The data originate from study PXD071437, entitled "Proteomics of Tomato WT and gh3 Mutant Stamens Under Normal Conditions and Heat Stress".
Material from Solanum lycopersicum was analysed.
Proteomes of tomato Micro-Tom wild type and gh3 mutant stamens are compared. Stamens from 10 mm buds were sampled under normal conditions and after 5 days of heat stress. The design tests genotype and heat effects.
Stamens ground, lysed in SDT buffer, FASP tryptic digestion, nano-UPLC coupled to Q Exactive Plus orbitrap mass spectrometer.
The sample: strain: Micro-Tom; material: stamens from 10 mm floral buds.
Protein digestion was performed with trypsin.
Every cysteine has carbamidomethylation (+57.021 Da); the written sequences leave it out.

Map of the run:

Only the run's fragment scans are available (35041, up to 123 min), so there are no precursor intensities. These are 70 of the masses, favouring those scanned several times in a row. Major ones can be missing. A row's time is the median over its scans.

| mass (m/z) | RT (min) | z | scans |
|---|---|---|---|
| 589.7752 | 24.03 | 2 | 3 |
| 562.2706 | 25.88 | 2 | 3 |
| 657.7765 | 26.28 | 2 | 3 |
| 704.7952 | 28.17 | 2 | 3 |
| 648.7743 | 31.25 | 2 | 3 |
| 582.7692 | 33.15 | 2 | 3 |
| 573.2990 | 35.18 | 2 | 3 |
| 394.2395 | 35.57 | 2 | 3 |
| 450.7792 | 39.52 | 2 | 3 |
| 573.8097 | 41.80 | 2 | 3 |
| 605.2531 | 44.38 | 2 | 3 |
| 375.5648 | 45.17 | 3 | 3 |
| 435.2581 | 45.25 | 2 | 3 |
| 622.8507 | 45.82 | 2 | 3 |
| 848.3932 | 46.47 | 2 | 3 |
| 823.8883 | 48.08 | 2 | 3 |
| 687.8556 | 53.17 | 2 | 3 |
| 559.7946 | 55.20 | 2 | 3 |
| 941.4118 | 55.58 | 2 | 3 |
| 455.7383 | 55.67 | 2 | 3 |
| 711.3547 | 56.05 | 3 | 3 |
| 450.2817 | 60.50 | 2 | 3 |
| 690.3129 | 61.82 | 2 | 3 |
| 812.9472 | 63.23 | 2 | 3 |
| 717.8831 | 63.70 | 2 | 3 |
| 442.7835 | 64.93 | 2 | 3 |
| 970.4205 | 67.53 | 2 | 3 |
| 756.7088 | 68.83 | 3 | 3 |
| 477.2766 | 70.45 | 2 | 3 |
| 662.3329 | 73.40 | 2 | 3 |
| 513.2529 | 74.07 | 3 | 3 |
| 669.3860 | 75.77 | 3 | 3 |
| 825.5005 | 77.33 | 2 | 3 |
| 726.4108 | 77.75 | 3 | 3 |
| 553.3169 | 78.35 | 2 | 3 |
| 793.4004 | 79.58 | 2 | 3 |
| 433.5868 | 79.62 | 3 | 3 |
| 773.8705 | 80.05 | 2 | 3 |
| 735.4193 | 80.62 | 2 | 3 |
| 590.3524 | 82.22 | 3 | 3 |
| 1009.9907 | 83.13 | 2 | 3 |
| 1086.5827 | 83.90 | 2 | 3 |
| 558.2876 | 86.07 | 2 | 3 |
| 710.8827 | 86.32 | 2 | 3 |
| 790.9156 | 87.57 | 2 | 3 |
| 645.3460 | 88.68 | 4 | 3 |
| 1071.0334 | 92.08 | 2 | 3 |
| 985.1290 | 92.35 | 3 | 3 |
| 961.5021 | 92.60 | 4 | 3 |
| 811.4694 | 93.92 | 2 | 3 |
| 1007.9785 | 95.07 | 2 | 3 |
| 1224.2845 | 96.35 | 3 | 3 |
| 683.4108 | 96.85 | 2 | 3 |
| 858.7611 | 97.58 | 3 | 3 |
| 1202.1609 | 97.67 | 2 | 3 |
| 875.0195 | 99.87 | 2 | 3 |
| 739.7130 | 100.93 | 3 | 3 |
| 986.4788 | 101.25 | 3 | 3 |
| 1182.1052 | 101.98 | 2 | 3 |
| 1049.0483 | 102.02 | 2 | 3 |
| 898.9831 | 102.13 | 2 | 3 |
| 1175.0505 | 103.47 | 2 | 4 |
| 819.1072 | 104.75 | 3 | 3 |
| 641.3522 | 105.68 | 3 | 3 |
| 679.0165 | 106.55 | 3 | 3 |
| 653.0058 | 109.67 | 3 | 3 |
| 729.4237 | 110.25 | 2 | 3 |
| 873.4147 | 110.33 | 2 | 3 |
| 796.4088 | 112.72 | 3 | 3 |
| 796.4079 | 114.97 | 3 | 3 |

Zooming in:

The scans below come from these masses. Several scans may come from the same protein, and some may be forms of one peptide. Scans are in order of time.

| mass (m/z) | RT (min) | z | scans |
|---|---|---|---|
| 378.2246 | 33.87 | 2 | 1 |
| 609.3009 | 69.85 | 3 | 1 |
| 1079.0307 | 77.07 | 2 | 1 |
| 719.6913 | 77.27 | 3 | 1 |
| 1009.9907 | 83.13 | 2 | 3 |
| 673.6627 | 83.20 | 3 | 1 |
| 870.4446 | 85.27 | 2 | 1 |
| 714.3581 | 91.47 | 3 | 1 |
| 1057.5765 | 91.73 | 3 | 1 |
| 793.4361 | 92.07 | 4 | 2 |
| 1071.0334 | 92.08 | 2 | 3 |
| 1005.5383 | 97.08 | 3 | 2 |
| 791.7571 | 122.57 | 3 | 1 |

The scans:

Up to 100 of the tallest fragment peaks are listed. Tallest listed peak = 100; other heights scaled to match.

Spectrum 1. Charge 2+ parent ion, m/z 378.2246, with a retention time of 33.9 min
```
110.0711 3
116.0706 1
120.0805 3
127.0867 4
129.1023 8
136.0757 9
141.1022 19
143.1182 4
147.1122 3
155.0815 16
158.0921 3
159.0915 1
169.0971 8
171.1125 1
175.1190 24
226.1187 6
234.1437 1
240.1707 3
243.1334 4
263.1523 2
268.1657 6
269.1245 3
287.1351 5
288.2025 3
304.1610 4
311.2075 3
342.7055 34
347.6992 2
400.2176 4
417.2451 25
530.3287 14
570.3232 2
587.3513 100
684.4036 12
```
Annotation: 175.1190 is y(1), 304.1610 is y(2), 417.2451 is y(3), 530.3287 is y(4), 587.3513 is y(5), 684.4036 is y(6), 342.7055 is y(6)^2+, 169.0971 is b(2), 226.1187 is b(3), 158.0921 is y(1)-NH3, 287.1351 is y(2)-NH3, 400.2176 is y(3)-NH3, 570.3232 is y(5)-NH3, 141.1022 is a(2), 127.0867 is int(PG-CO), 143.1182 is int(GI-CO), 155.0815 is int(PG), 171.1125 is int(GI), 243.1334 is int(IE), 268.1657 is int(PGI)
Candidate: APGIIER, probability 0.99
From: ATP synthase subunit alpha (atp1, A0A290WKX1)

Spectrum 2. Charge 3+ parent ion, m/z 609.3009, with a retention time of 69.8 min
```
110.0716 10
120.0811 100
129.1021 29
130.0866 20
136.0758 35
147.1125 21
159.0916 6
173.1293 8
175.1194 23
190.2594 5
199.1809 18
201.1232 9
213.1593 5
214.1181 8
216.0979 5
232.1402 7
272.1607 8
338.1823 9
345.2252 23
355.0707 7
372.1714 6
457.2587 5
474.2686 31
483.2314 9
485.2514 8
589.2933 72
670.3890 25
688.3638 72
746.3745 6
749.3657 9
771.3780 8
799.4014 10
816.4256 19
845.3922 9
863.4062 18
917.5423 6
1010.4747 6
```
Annotation: 175.1194 is y(1), 232.1402 is y(2), 345.2252 is y(3), 474.2686 is y(4), 589.2933 is y(5), 688.3638 is y(6), 816.4256 is y(7), 201.1232 is b(2), 338.1823 is b(3), 485.2514 is b(4), 749.3657 is b(6), 863.4062 is b(7), 1010.4747 is b(8), 799.4014 is y(7)-NH3, 845.3922 is b(7)-H2O, 173.1293 is a(2), 457.2587 is a(4), 216.0979 is int(TN), 110.0716 is imm. H, 120.0811 is imm. F, 136.0758 is imm. Y
Candidate: ISHFYTNFQVDEIGR, probability 0.99
From: ATP synthase subunit alpha (atp1, A0A290WKX1)

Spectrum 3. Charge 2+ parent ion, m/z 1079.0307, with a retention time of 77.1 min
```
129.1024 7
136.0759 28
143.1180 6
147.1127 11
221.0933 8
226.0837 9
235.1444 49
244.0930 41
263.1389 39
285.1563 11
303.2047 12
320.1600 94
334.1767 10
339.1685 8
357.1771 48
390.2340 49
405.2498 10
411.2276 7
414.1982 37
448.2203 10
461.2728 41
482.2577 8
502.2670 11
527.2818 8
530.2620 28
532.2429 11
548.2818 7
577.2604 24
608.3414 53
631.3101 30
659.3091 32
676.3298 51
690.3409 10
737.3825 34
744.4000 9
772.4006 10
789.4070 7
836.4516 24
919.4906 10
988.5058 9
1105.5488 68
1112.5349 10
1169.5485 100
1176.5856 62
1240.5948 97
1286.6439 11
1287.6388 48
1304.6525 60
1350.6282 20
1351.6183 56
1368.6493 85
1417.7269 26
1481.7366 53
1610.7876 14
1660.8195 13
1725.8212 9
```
Annotation: 147.1127 is y(1), 303.2047 is y(3), 390.2340 is y(4), 461.2728 is y(5), 608.3414 is y(6), 737.3825 is y(7), 836.4516 is y(8), 1112.5349 is y(10), 1169.5485 is y(11), 1240.5948 is y(12), 1368.6493 is y(13), 1481.7366 is y(14), 1610.7876 is y(15), 263.1389 is b(2), 320.1600 is b(3), 676.3298 is b(6), 789.4070 is b(7), 988.5058 is b(9), 129.1024 is y(1)-H2O, 919.4906 is y(9)-CH4SO, 1105.5488 is y(11)-CH4SO, 1176.5856 is y(12)-CH4SO, 1304.6525 is y(13)-CH4SO, 1350.6282 is y(13)-H2O, 1351.6183 is y(13)-NH3, 1417.7269 is y(14)-CH4SO, 1660.8195 is y(16)-CH4SO, 530.2620 is b(5)-NH3, 659.3091 is b(6)-NH3, 235.1444 is a(2), 221.0933 is int(YG), 226.0837 is int(NE-H2O), 244.0930 is int(NE), 285.1563 is int(GLN), 334.1767 is int(YGL), 339.1685 is int(LNE-H2O), 357.1771 is int(LNE), 414.1982 is int(GLNE), 448.2203 is int(YGLN), 136.0759 is imm. Y
Candidate: VYGLNEIQAGEM[Oxidation]VEFASGVK, probability 0.99
From: ATP synthase subunit alpha (atp1, A0A290WKX1)

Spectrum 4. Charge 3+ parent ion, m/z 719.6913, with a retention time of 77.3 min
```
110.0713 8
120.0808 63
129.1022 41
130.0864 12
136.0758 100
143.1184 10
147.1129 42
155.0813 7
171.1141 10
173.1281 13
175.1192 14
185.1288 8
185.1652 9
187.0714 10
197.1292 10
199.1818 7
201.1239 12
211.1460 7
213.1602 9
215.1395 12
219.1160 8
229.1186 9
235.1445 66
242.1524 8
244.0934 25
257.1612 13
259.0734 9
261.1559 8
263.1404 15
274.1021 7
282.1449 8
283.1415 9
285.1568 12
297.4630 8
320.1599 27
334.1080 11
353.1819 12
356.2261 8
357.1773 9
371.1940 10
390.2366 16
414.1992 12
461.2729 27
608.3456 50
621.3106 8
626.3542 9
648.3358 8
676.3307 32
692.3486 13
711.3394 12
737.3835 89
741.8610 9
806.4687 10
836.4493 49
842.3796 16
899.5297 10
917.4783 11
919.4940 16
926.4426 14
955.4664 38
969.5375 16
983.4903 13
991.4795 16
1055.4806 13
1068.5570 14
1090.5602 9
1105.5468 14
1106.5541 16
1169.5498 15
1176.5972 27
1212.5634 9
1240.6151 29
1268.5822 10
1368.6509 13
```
The same neutral mass as scan 3, in a different charge state and at about the same time. The peaks in common include scan 3's y(1), y(4), y(5), y(6), y(7), y(8), y(11) and y(13).
Annotation: 147.1129 is y(1), 390.2366 is y(4), 461.2729 is y(5), 608.3456 is y(6), 737.3835 is y(7), 836.4493 is y(8), 983.4903 is y(9), 1169.5498 is y(11), 1368.6509 is y(13), 263.1404 is b(2), 320.1599 is b(3), 676.3307 is b(6), 917.4783 is b(8), 129.1022 is y(1)-H2O, 130.0864 is y(1)-NH3, 919.4940 is y(9)-CH4SO, 1176.5972 is y(12)-CH4SO, 235.1445 is a(2), 648.3358 is a(6), 143.1184 is int(GL-CO), 171.1141 is int(GL), 187.0714 is int(GE), 201.1239 is int(VE-CO), 229.1186 is int(VE), 242.1524 is int(IQ), 244.0934 is int(NE), 285.1568 is int(GLN), 334.1080 is int(GEM[Oxidation]), 353.1819 is int(EIQ-H2O), 357.1773 is int(LNE), 371.1940 is int(EIQ), 414.1992 is int(GLNE), 120.0808 is imm. F, 136.0758 is imm. Y
Candidate: VYGLNEIQAGEM[Oxidation]VEFASGVK, probability 0.99
From: ATP synthase subunit alpha (atp1, A0A290WKX1)

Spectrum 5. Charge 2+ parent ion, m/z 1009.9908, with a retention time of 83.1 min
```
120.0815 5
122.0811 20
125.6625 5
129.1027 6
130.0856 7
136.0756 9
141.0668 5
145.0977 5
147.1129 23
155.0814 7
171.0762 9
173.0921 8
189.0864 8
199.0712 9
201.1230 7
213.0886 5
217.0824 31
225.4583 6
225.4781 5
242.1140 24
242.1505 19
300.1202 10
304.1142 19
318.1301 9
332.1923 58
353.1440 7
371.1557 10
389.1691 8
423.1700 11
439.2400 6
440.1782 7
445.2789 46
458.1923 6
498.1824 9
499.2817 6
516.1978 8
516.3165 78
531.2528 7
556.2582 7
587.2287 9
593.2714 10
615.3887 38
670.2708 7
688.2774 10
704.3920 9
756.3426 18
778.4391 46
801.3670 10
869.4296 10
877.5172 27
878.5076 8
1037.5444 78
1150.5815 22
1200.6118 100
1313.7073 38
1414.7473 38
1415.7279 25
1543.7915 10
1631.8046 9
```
Annotation: 147.1129 is y(1), 332.1923 is y(3), 445.2789 is y(4), 516.3165 is y(5), 615.3887 is y(6), 778.4391 is y(7), 877.5172 is y(8), 1037.5444 is y(9), 1200.6118 is y(10), 1313.7073 is y(11), 1414.7473 is y(12), 1543.7915 is y(13), 173.0921 is b(2), 389.1691 is b(4), 129.1027 is y(1)-H2O, 130.0856 is y(1)-NH3, 499.2817 is y(5)-NH3, 155.0814 is b(2)-H2O, 242.1140 is b(3)-H2O, 371.1557 is b(4)-H2O, 458.1923 is b(5)-H2O, 587.2287 is b(6)-H2O, 688.2774 is b(7)-H2O, 801.3670 is b(8)-H2O, 145.0977 is a(2), 171.0762 is int(TS-H2O), 189.0864 is int(TS), 199.0712 is int(SE-H2O), 217.0824 is int(SE), 242.1505 is int(AIG), 300.1202 is int(TSE-H2O), 304.1142 is int(SES), 318.1301 is int(TSE), 423.1700 is int(YCV), 136.0756 is imm. Y
Candidate: ATSESETLYCVYVAIGQK, probability 0.99
From: ATP synthase subunit alpha (atp1, A0A290WKX1)

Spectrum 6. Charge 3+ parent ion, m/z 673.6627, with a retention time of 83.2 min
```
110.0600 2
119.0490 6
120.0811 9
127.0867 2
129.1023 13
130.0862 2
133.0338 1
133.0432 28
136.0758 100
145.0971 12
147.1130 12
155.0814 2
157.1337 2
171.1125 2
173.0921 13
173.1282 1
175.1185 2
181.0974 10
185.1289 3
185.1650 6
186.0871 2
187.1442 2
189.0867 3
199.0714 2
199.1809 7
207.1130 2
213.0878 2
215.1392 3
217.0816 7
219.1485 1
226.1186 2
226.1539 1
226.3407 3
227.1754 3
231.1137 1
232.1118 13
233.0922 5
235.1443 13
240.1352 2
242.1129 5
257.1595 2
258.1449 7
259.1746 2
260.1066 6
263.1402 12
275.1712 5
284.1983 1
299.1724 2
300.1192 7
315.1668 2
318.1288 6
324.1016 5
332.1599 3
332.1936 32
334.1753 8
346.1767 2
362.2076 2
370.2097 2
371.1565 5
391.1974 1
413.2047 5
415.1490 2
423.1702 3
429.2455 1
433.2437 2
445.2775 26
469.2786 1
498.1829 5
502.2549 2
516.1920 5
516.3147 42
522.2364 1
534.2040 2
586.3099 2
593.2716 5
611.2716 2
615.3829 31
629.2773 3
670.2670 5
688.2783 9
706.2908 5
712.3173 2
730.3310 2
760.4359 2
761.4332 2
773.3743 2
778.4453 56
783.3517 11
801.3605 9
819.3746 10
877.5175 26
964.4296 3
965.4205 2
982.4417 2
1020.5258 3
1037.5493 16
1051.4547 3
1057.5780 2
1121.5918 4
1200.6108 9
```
Same neutral mass as scan 5, at another charge and at about the same time. The peaks in common include scan 5's y(3), y(4), y(5), y(6), y(7), y(8), y(9) and y(10).
Annotation: 147.1130 is y(1), 275.1712 is y(2), 332.1936 is y(3), 445.2775 is y(4), 516.3147 is y(5), 615.3829 is y(6), 778.4453 is y(7), 877.5175 is y(8), 1037.5493 is y(9), 1200.6108 is y(10), 173.0921 is b(2), 706.2908 is b(7), 819.3746 is b(8), 982.4417 is b(9), 129.1023 is y(1)-H2O, 130.0862 is y(1)-NH3, 257.1595 is y(2)-H2O, 258.1449 is y(2)-NH3, 315.1668 is y(3)-NH3, 1020.5258 is y(9)-NH3, 155.0814 is b(2)-H2O, 242.1129 is b(3)-H2O, 371.1565 is b(4)-H2O, 688.2783 is b(7)-H2O, 801.3605 is b(8)-H2O, 964.4296 is b(9)-H2O, 145.0971 is a(2), 157.1337 is int(AI-CO), 171.1125 is int(VA), 185.1289 is int(AI), 186.0871 is int(GQ), 187.1442 is int(TL-CO), 189.0867 is int(TS), 199.0714 is int(SE-H2O), 215.1392 is int(TL), 217.0816 is int(SE), 232.1118 is int(CV-CO), 235.1443 is int(VY-CO), 260.1066 is int(CV), 263.1402 is int(VY), 284.1983 is int(VAI), 299.1724 is int(IGQ), 300.1192 is int(TSE-H2O), 318.1288 is int(TSE), 324.1016 is int(YC), 334.1753 is int(YVA), 362.2076 is int(VYV), 370.2097 is int(AIGQ), 423.1702 is int(YCV), 433.2437 is int(VYVA), 522.2364 is int(CVYV), 133.0432 is imm. C(cam), 136.0758 is imm. Y
Candidate: ATSESETLYCVYVAIGQK, probability 0.99
From: ATP synthase subunit alpha (atp1, A0A290WKX1)

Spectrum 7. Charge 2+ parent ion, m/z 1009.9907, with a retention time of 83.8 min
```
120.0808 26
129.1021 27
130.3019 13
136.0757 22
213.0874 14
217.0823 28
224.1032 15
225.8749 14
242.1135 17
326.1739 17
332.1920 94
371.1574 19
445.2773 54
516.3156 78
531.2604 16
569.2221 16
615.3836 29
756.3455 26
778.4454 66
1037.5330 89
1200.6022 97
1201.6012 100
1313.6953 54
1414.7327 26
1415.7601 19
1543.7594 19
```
Same precursor as scan 5. Shared peaks include that scan's y(5), y(6), y(7), y(9), y(10), y(11), y(12) and y(13).
Annotation: 332.1920 is y(3), 445.2773 is y(4), 516.3156 is y(5), 615.3836 is y(6), 778.4454 is y(7), 1037.5330 is y(9), 1200.6022 is y(10), 1313.6953 is y(11), 1414.7327 is y(12), 1543.7594 is y(13), 129.1021 is y(1)-H2O, 242.1135 is b(3)-H2O, 371.1574 is b(4)-H2O, 217.0823 is int(SE), 136.0757 is imm. Y, 1201.6012 is y(10) 13C
Candidate: ATSESETLYCVYVAIGQK, probability 0.99
From: ATP synthase subunit alpha (atp1, A0A290WKX1)

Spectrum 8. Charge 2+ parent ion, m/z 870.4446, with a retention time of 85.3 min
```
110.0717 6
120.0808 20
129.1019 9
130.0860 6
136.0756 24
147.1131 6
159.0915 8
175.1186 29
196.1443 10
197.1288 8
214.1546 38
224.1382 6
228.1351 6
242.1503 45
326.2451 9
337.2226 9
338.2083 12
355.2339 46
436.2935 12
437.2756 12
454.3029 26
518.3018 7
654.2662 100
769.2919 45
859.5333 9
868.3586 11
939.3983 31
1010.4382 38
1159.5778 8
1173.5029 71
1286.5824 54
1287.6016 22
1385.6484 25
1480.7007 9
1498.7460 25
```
Annotation: 175.1186 is y(1), 654.2662 is y(5), 769.2919 is y(6), 868.3586 is y(7), 939.3983 is y(8), 1010.4382 is y(9), 1173.5029 is y(10), 1286.5824 is y(11), 1385.6484 is y(12), 1498.7460 is y(13), 242.1503 is b(2), 355.2339 is b(3), 454.3029 is b(4), 224.1382 is b(2)-H2O, 337.2226 is b(3)-H2O, 338.2083 is b(3)-NH3, 436.2935 is b(4)-H2O, 437.2756 is b(4)-NH3, 214.1546 is a(2), 326.2451 is int(ILV), 120.0808 is imm. F, 136.0756 is imm. Y
Candidate: QILVIYAAVN[Deamidated]GFCDR, probability 0.99
From: ATP synthase subunit alpha (atp1, A0A290WKX1)

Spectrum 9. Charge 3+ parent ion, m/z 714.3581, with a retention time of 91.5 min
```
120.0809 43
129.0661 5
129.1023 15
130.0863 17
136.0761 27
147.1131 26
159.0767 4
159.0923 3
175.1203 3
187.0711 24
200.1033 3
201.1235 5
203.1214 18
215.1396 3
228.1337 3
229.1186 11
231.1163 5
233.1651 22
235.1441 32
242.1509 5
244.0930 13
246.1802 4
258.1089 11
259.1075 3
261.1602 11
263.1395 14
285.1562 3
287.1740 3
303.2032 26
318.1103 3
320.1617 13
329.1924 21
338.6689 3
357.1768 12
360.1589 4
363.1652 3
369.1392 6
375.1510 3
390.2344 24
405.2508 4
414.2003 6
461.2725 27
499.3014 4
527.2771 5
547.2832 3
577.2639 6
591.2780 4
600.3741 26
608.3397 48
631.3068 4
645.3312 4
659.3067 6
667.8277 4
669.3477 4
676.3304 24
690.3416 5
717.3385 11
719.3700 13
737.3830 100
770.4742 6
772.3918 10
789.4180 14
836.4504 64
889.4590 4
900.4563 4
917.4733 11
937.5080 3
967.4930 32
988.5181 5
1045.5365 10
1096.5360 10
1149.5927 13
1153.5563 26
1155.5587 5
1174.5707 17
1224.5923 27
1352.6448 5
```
Relative to scan 3, this peptide measures about 15.99 Da lighter. Shared peaks include scan 3's b(9), y(1), y(3), y(4), y(5), y(6), y(7) and y(8). Moved by the same mass: scan 3's y(10) to 1096.5360, y(11) to 1153.5563, y(12) to 1224.5923, y(13) to 1352.6448.
Annotation: 147.1131 is y(1), 246.1802 is y(2), 303.2032 is y(3), 390.2344 is y(4), 461.2725 is y(5), 608.3397 is y(6), 737.3830 is y(7), 836.4504 is y(8), 967.4930 is y(9), 1096.5360 is y(10), 1153.5563 is y(11), 1224.5923 is y(12), 1352.6448 is y(13), 263.1395 is b(2), 320.1617 is b(3), 547.2832 is b(5), 676.3304 is b(6), 789.4180 is b(7), 917.4733 is b(8), 988.5181 is b(9), 1045.5365 is b(10), 1174.5707 is b(11), 129.1023 is y(1)-H2O, 130.0863 is y(1)-NH3, 719.3700 is y(7)-H2O, 667.8277 is y(13)-H2O^2+, 659.3067 is b(6)-NH3, 772.3918 is b(7)-NH3, 235.1441 is a(2), 129.0661 is int(AG), 159.0767 is int(AS), 187.0711 is int(GE), 200.1033 is int(QA), 201.1235 is int(VE-CO), 203.1214 is int(MV-CO), 228.1337 is int(LN), 229.1186 is int(VE), 231.1163 is int(MV), 242.1509 is int(IQ), 244.0930 is int(NE), 258.1089 is int(AGE), 285.1562 is int(GLN), 318.1103 is int(GEM), 357.1768 is int(LNE), 360.1589 is int(EMV), 363.1652 is int(FASG), 414.2003 is int(GLNE), 120.0809 is imm. F, 136.0761 is imm. Y
Candidate: VYGLNEIQAGEMVEFASGVK, probability 0.99
From: ATP synthase subunit alpha (atp1, A0A290WKX1)

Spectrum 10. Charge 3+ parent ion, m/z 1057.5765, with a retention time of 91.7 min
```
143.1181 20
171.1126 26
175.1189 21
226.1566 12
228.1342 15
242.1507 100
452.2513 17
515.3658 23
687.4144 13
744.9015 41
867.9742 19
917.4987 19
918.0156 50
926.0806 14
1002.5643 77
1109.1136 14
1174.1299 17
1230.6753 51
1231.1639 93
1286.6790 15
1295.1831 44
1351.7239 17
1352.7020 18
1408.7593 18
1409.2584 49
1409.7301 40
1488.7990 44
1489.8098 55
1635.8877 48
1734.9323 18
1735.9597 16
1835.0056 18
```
Annotation: 175.1189 is y(1), 515.3658 is y(4), 687.4144 is y(6), 1488.7990 is y(14), 744.9015 is y(14)^2+, 1635.8877 is y(15), 1734.9323 is y(16), 867.9742 is y(16)^2+, 917.4987 is y(17)^2+, 1002.5643 is y(19)^2+, 1109.1136 is y(21)^2+, 1230.6753 is y(23)^2+, 1295.1831 is y(24)^2+, 1351.7239 is y(25)^2+, 1408.7593 is y(26)^2+, 171.1126 is b(2), 242.1507 is b(3), 1286.6790 is y(24)-NH3^2+, 452.2513 is b(5)-NH3, 1489.8098 is b(29)-H2O^2+, 143.1181 is a(2), 228.1342 is int(LN), 1409.2584 is y(26)^2+ 13C
Candidate: GIALNLENENVGIVVFGSDTAIKEGDLVKR, probability 0.99
From: ATP synthase subunit alpha (atp1, A0A290WKX1)

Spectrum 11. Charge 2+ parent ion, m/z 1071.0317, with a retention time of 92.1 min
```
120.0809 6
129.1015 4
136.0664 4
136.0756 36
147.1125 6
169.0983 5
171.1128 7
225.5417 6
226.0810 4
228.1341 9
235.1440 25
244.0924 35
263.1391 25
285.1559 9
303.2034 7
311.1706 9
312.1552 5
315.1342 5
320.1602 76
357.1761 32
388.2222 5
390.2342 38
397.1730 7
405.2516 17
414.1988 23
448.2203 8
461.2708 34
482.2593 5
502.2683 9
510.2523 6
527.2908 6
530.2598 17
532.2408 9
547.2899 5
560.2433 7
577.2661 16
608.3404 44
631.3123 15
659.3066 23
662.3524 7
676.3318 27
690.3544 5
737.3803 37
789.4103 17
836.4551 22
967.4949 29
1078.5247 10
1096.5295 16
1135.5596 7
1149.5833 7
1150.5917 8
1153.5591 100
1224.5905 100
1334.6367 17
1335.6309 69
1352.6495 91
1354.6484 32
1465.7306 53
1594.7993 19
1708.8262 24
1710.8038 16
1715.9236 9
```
Same neutral mass as scan 9, in a different charge state. The peaks in common include scan 9's y(6), y(7), y(8), y(9), y(10), y(11), y(12) and y(13).
Annotation: 147.1125 is y(1), 303.2034 is y(3), 390.2342 is y(4), 461.2708 is y(5), 608.3404 is y(6), 737.3803 is y(7), 836.4551 is y(8), 967.4949 is y(9), 1096.5295 is y(10), 1153.5591 is y(11), 1224.5905 is y(12), 1352.6495 is y(13), 1465.7306 is y(14), 1594.7993 is y(15), 1708.8262 is y(16), 263.1391 is b(2), 320.1602 is b(3), 547.2899 is b(5), 676.3318 is b(6), 789.4103 is b(7), 129.1015 is y(1)-H2O, 1078.5247 is y(10)-H2O, 1135.5596 is y(11)-H2O, 1334.6367 is y(13)-H2O, 1335.6309 is y(13)-NH3, 530.2598 is b(5)-NH3, 659.3066 is b(6)-NH3, 235.1440 is a(2), 171.1128 is int(GL), 226.0810 is int(NE-H2O), 228.1341 is int(LN), 244.0924 is int(NE), 285.1559 is int(GLN), 357.1761 is int(LNE), 414.1988 is int(GLNE), 448.2203 is int(YGLN), 120.0809 is imm. F, 136.0756 is imm. Y
Candidate: VYGLNEIQAGEMVEFASGVK, probability 0.99
From: ATP synthase subunit alpha (atp1, A0A290WKX1)

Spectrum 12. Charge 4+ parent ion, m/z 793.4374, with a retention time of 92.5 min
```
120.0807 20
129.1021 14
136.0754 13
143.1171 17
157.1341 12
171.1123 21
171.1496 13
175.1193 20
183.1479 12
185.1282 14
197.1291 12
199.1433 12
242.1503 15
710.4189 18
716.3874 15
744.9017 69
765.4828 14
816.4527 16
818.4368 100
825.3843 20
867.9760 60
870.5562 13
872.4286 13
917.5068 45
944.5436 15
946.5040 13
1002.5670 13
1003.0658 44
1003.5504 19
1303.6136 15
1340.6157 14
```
The same neutral mass as scan 10, in a different charge state. Recurring here: that scan's b(2), b(3), y(1), y(14)^2+, y(16)^2+, y(17)^2+ and y(19)^2+.
Annotation: 175.1193 is y(1), 816.4527 is y(7), 944.5436 is y(8), 716.3874 is y(13)^2+, 744.9017 is y(14)^2+, 818.4368 is y(15)^2+, 867.9760 is y(16)^2+, 917.5068 is y(17)^2+, 1002.5670 is y(19)^2+, 171.1123 is b(2), 242.1503 is b(3), 143.1171 is a(2), 157.1341 is int(IA-CO), 171.1496 is int(VV-CO), 185.1282 is int(IA), 199.1433 is int(VV), 120.0807 is imm. F
Candidate: GIALNLENENVGIVVFGSDTAIKEGDLVKR, probability 0.90
From: ATP synthase subunit alpha (atp1, A0A290WKX1)

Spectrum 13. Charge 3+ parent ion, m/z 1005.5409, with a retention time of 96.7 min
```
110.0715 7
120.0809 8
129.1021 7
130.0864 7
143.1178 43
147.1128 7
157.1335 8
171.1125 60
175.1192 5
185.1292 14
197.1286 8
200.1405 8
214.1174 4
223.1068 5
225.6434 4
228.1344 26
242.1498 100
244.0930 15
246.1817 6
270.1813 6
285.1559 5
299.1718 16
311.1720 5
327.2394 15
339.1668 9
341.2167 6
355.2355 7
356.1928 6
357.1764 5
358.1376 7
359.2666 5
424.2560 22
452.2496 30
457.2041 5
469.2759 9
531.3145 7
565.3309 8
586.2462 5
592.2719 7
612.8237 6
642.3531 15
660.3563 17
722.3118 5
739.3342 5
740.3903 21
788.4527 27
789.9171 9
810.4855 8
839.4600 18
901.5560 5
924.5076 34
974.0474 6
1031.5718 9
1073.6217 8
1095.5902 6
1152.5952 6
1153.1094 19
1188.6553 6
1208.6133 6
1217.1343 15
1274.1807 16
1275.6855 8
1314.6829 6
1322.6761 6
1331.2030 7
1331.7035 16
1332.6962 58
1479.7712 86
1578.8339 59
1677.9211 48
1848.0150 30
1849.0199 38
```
Relative to scan 10, this peptide measures about 156.11 Da lighter. Recurring here: that scan's b(2) and b(3). Moved by the same mass: that scan's y(4) to 359.2666 (y(3) here), y(6) to 531.3145 (y(5) here), y(14) to 1332.6962 (y(13) here), y(15) to 1479.7712 (y(14) here), y(16) to 1578.8339 (y(15) here).
Annotation: 147.1128 is y(1), 246.1817 is y(2), 359.2666 is y(3), 531.3145 is y(5), 660.3563 is y(6), 788.4527 is y(7), 1073.6217 is y(10), 1188.6553 is y(11), 1275.6855 is y(12), 1332.6962 is y(13), 1479.7712 is y(14), 740.3903 is y(14)^2+, 1578.8339 is y(15), 789.9171 is y(15)^2+, 1677.9211 is y(16), 839.4600 is y(16)^2+, 1848.0150 is y(18), 924.5076 is y(18)^2+, 974.0474 is y(19)^2+, 1095.5902 is y(21)^2+, 1152.5952 is y(22)^2+, 1217.1343 is y(23)^2+, 171.1125 is b(2), 242.1498 is b(3), 355.2355 is b(4), 469.2759 is b(5), 129.1021 is y(1)-H2O, 130.0864 is y(1)-NH3, 642.3531 is y(6)-H2O, 1314.6829 is y(13)-H2O, 1208.6133 is y(23)-NH3^2+, 452.2496 is b(5)-NH3, 565.3309 is b(6)-NH3, 143.1178 is a(2), 327.2394 is a(4), 157.1335 is int(IA-CO), 185.1292 is int(IA), 200.1405 is int(LN-CO), 214.1174 is int(NV), 228.1344 is int(LN), 244.0930 is int(EN), 270.1813 is int(VGI), 299.1718 is int(ALN), 339.1668 is int(NLE-H2O), 341.2167 is int(LNL), 357.1764 is int(NLE), 358.1376 is int(NEN), 457.2041 is int(NENV), 120.0809 is imm. F, 1849.0199 is y(18) 13C
Candidate: GIALNLENENVGIVVFGSDTAIKEGDLVK, probability 0.99
From: ATP synthase subunit alpha (atp1, A0A290WKX1)

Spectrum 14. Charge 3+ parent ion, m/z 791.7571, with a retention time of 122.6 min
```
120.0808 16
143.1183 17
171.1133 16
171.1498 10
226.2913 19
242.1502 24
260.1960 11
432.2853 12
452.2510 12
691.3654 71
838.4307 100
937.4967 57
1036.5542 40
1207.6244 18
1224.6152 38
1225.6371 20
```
Compared with scan 13, the neutral mass is about 641.35 Da lighter. Recurring here: scan 13's b(2) and b(3). Moved by the same mass: that scan's y(14) to 838.4307 (y(8) here), y(15) to 937.4967 (y(9) here), y(16) to 1036.5542 (y(10) here).
Annotation: 260.1960 is y(2), 432.2853 is y(4), 691.3654 is y(7), 838.4307 is y(8), 937.4967 is y(9), 1036.5542 is y(10), 171.1133 is b(2), 242.1502 is b(3), 1224.6152 is b(12), 452.2510 is b(5)-NH3, 143.1183 is a(2), 120.0808 is imm. F
Candidate: GIALNLENENVGIVVFGSDTAIK, probability 0.90
From: ATP synthase subunit alpha (atp1, A0A290WKX1)

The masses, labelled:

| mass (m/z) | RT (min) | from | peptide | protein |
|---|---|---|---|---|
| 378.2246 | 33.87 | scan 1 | APGIIER | atp1 |
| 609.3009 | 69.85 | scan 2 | ISHFYTNFQVDEIGR | atp1 |
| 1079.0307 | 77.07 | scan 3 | VYGLNEIQAGEM[Oxidation]VEFASGVK | atp1 |
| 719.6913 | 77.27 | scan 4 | VYGLNEIQAGEM[Oxidation]VEFASGVK | atp1 |
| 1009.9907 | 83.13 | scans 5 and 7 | ATSESETLYCVYVAIGQK | atp1 |
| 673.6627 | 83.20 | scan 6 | ATSESETLYCVYVAIGQK | atp1 |
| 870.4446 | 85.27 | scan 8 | QILVIYAAVN[Deamidated]GFCDR | atp1 |
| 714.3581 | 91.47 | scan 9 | VYGLNEIQAGEMVEFASGVK | atp1 |
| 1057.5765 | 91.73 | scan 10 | GIALNLENENVGIVVFGSDTAIKEGDLVKR | atp1 |
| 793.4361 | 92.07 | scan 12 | GIALNLENENVGIVVFGSDTAIKEGDLVKR | atp1 |
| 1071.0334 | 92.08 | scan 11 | VYGLNEIQAGEMVEFASGVK | atp1 |
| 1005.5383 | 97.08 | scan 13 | GIALNLENENVGIVVFGSDTAIKEGDLVK | atp1 |
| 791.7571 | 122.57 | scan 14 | GIALNLENENVGIVVFGSDTAIK | atp1 |

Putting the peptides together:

- Scans 1, 2, 3, 4, 5, 6, 7, 8, 9, 10, 11, 12, 13 and 14: 8 peptides of ATP synthase subunit alpha (atp1, A0A290WKX1). These scans cover residues 18-32, 43-92, 135-141, 195-212 and 444-458 of its 511 residues.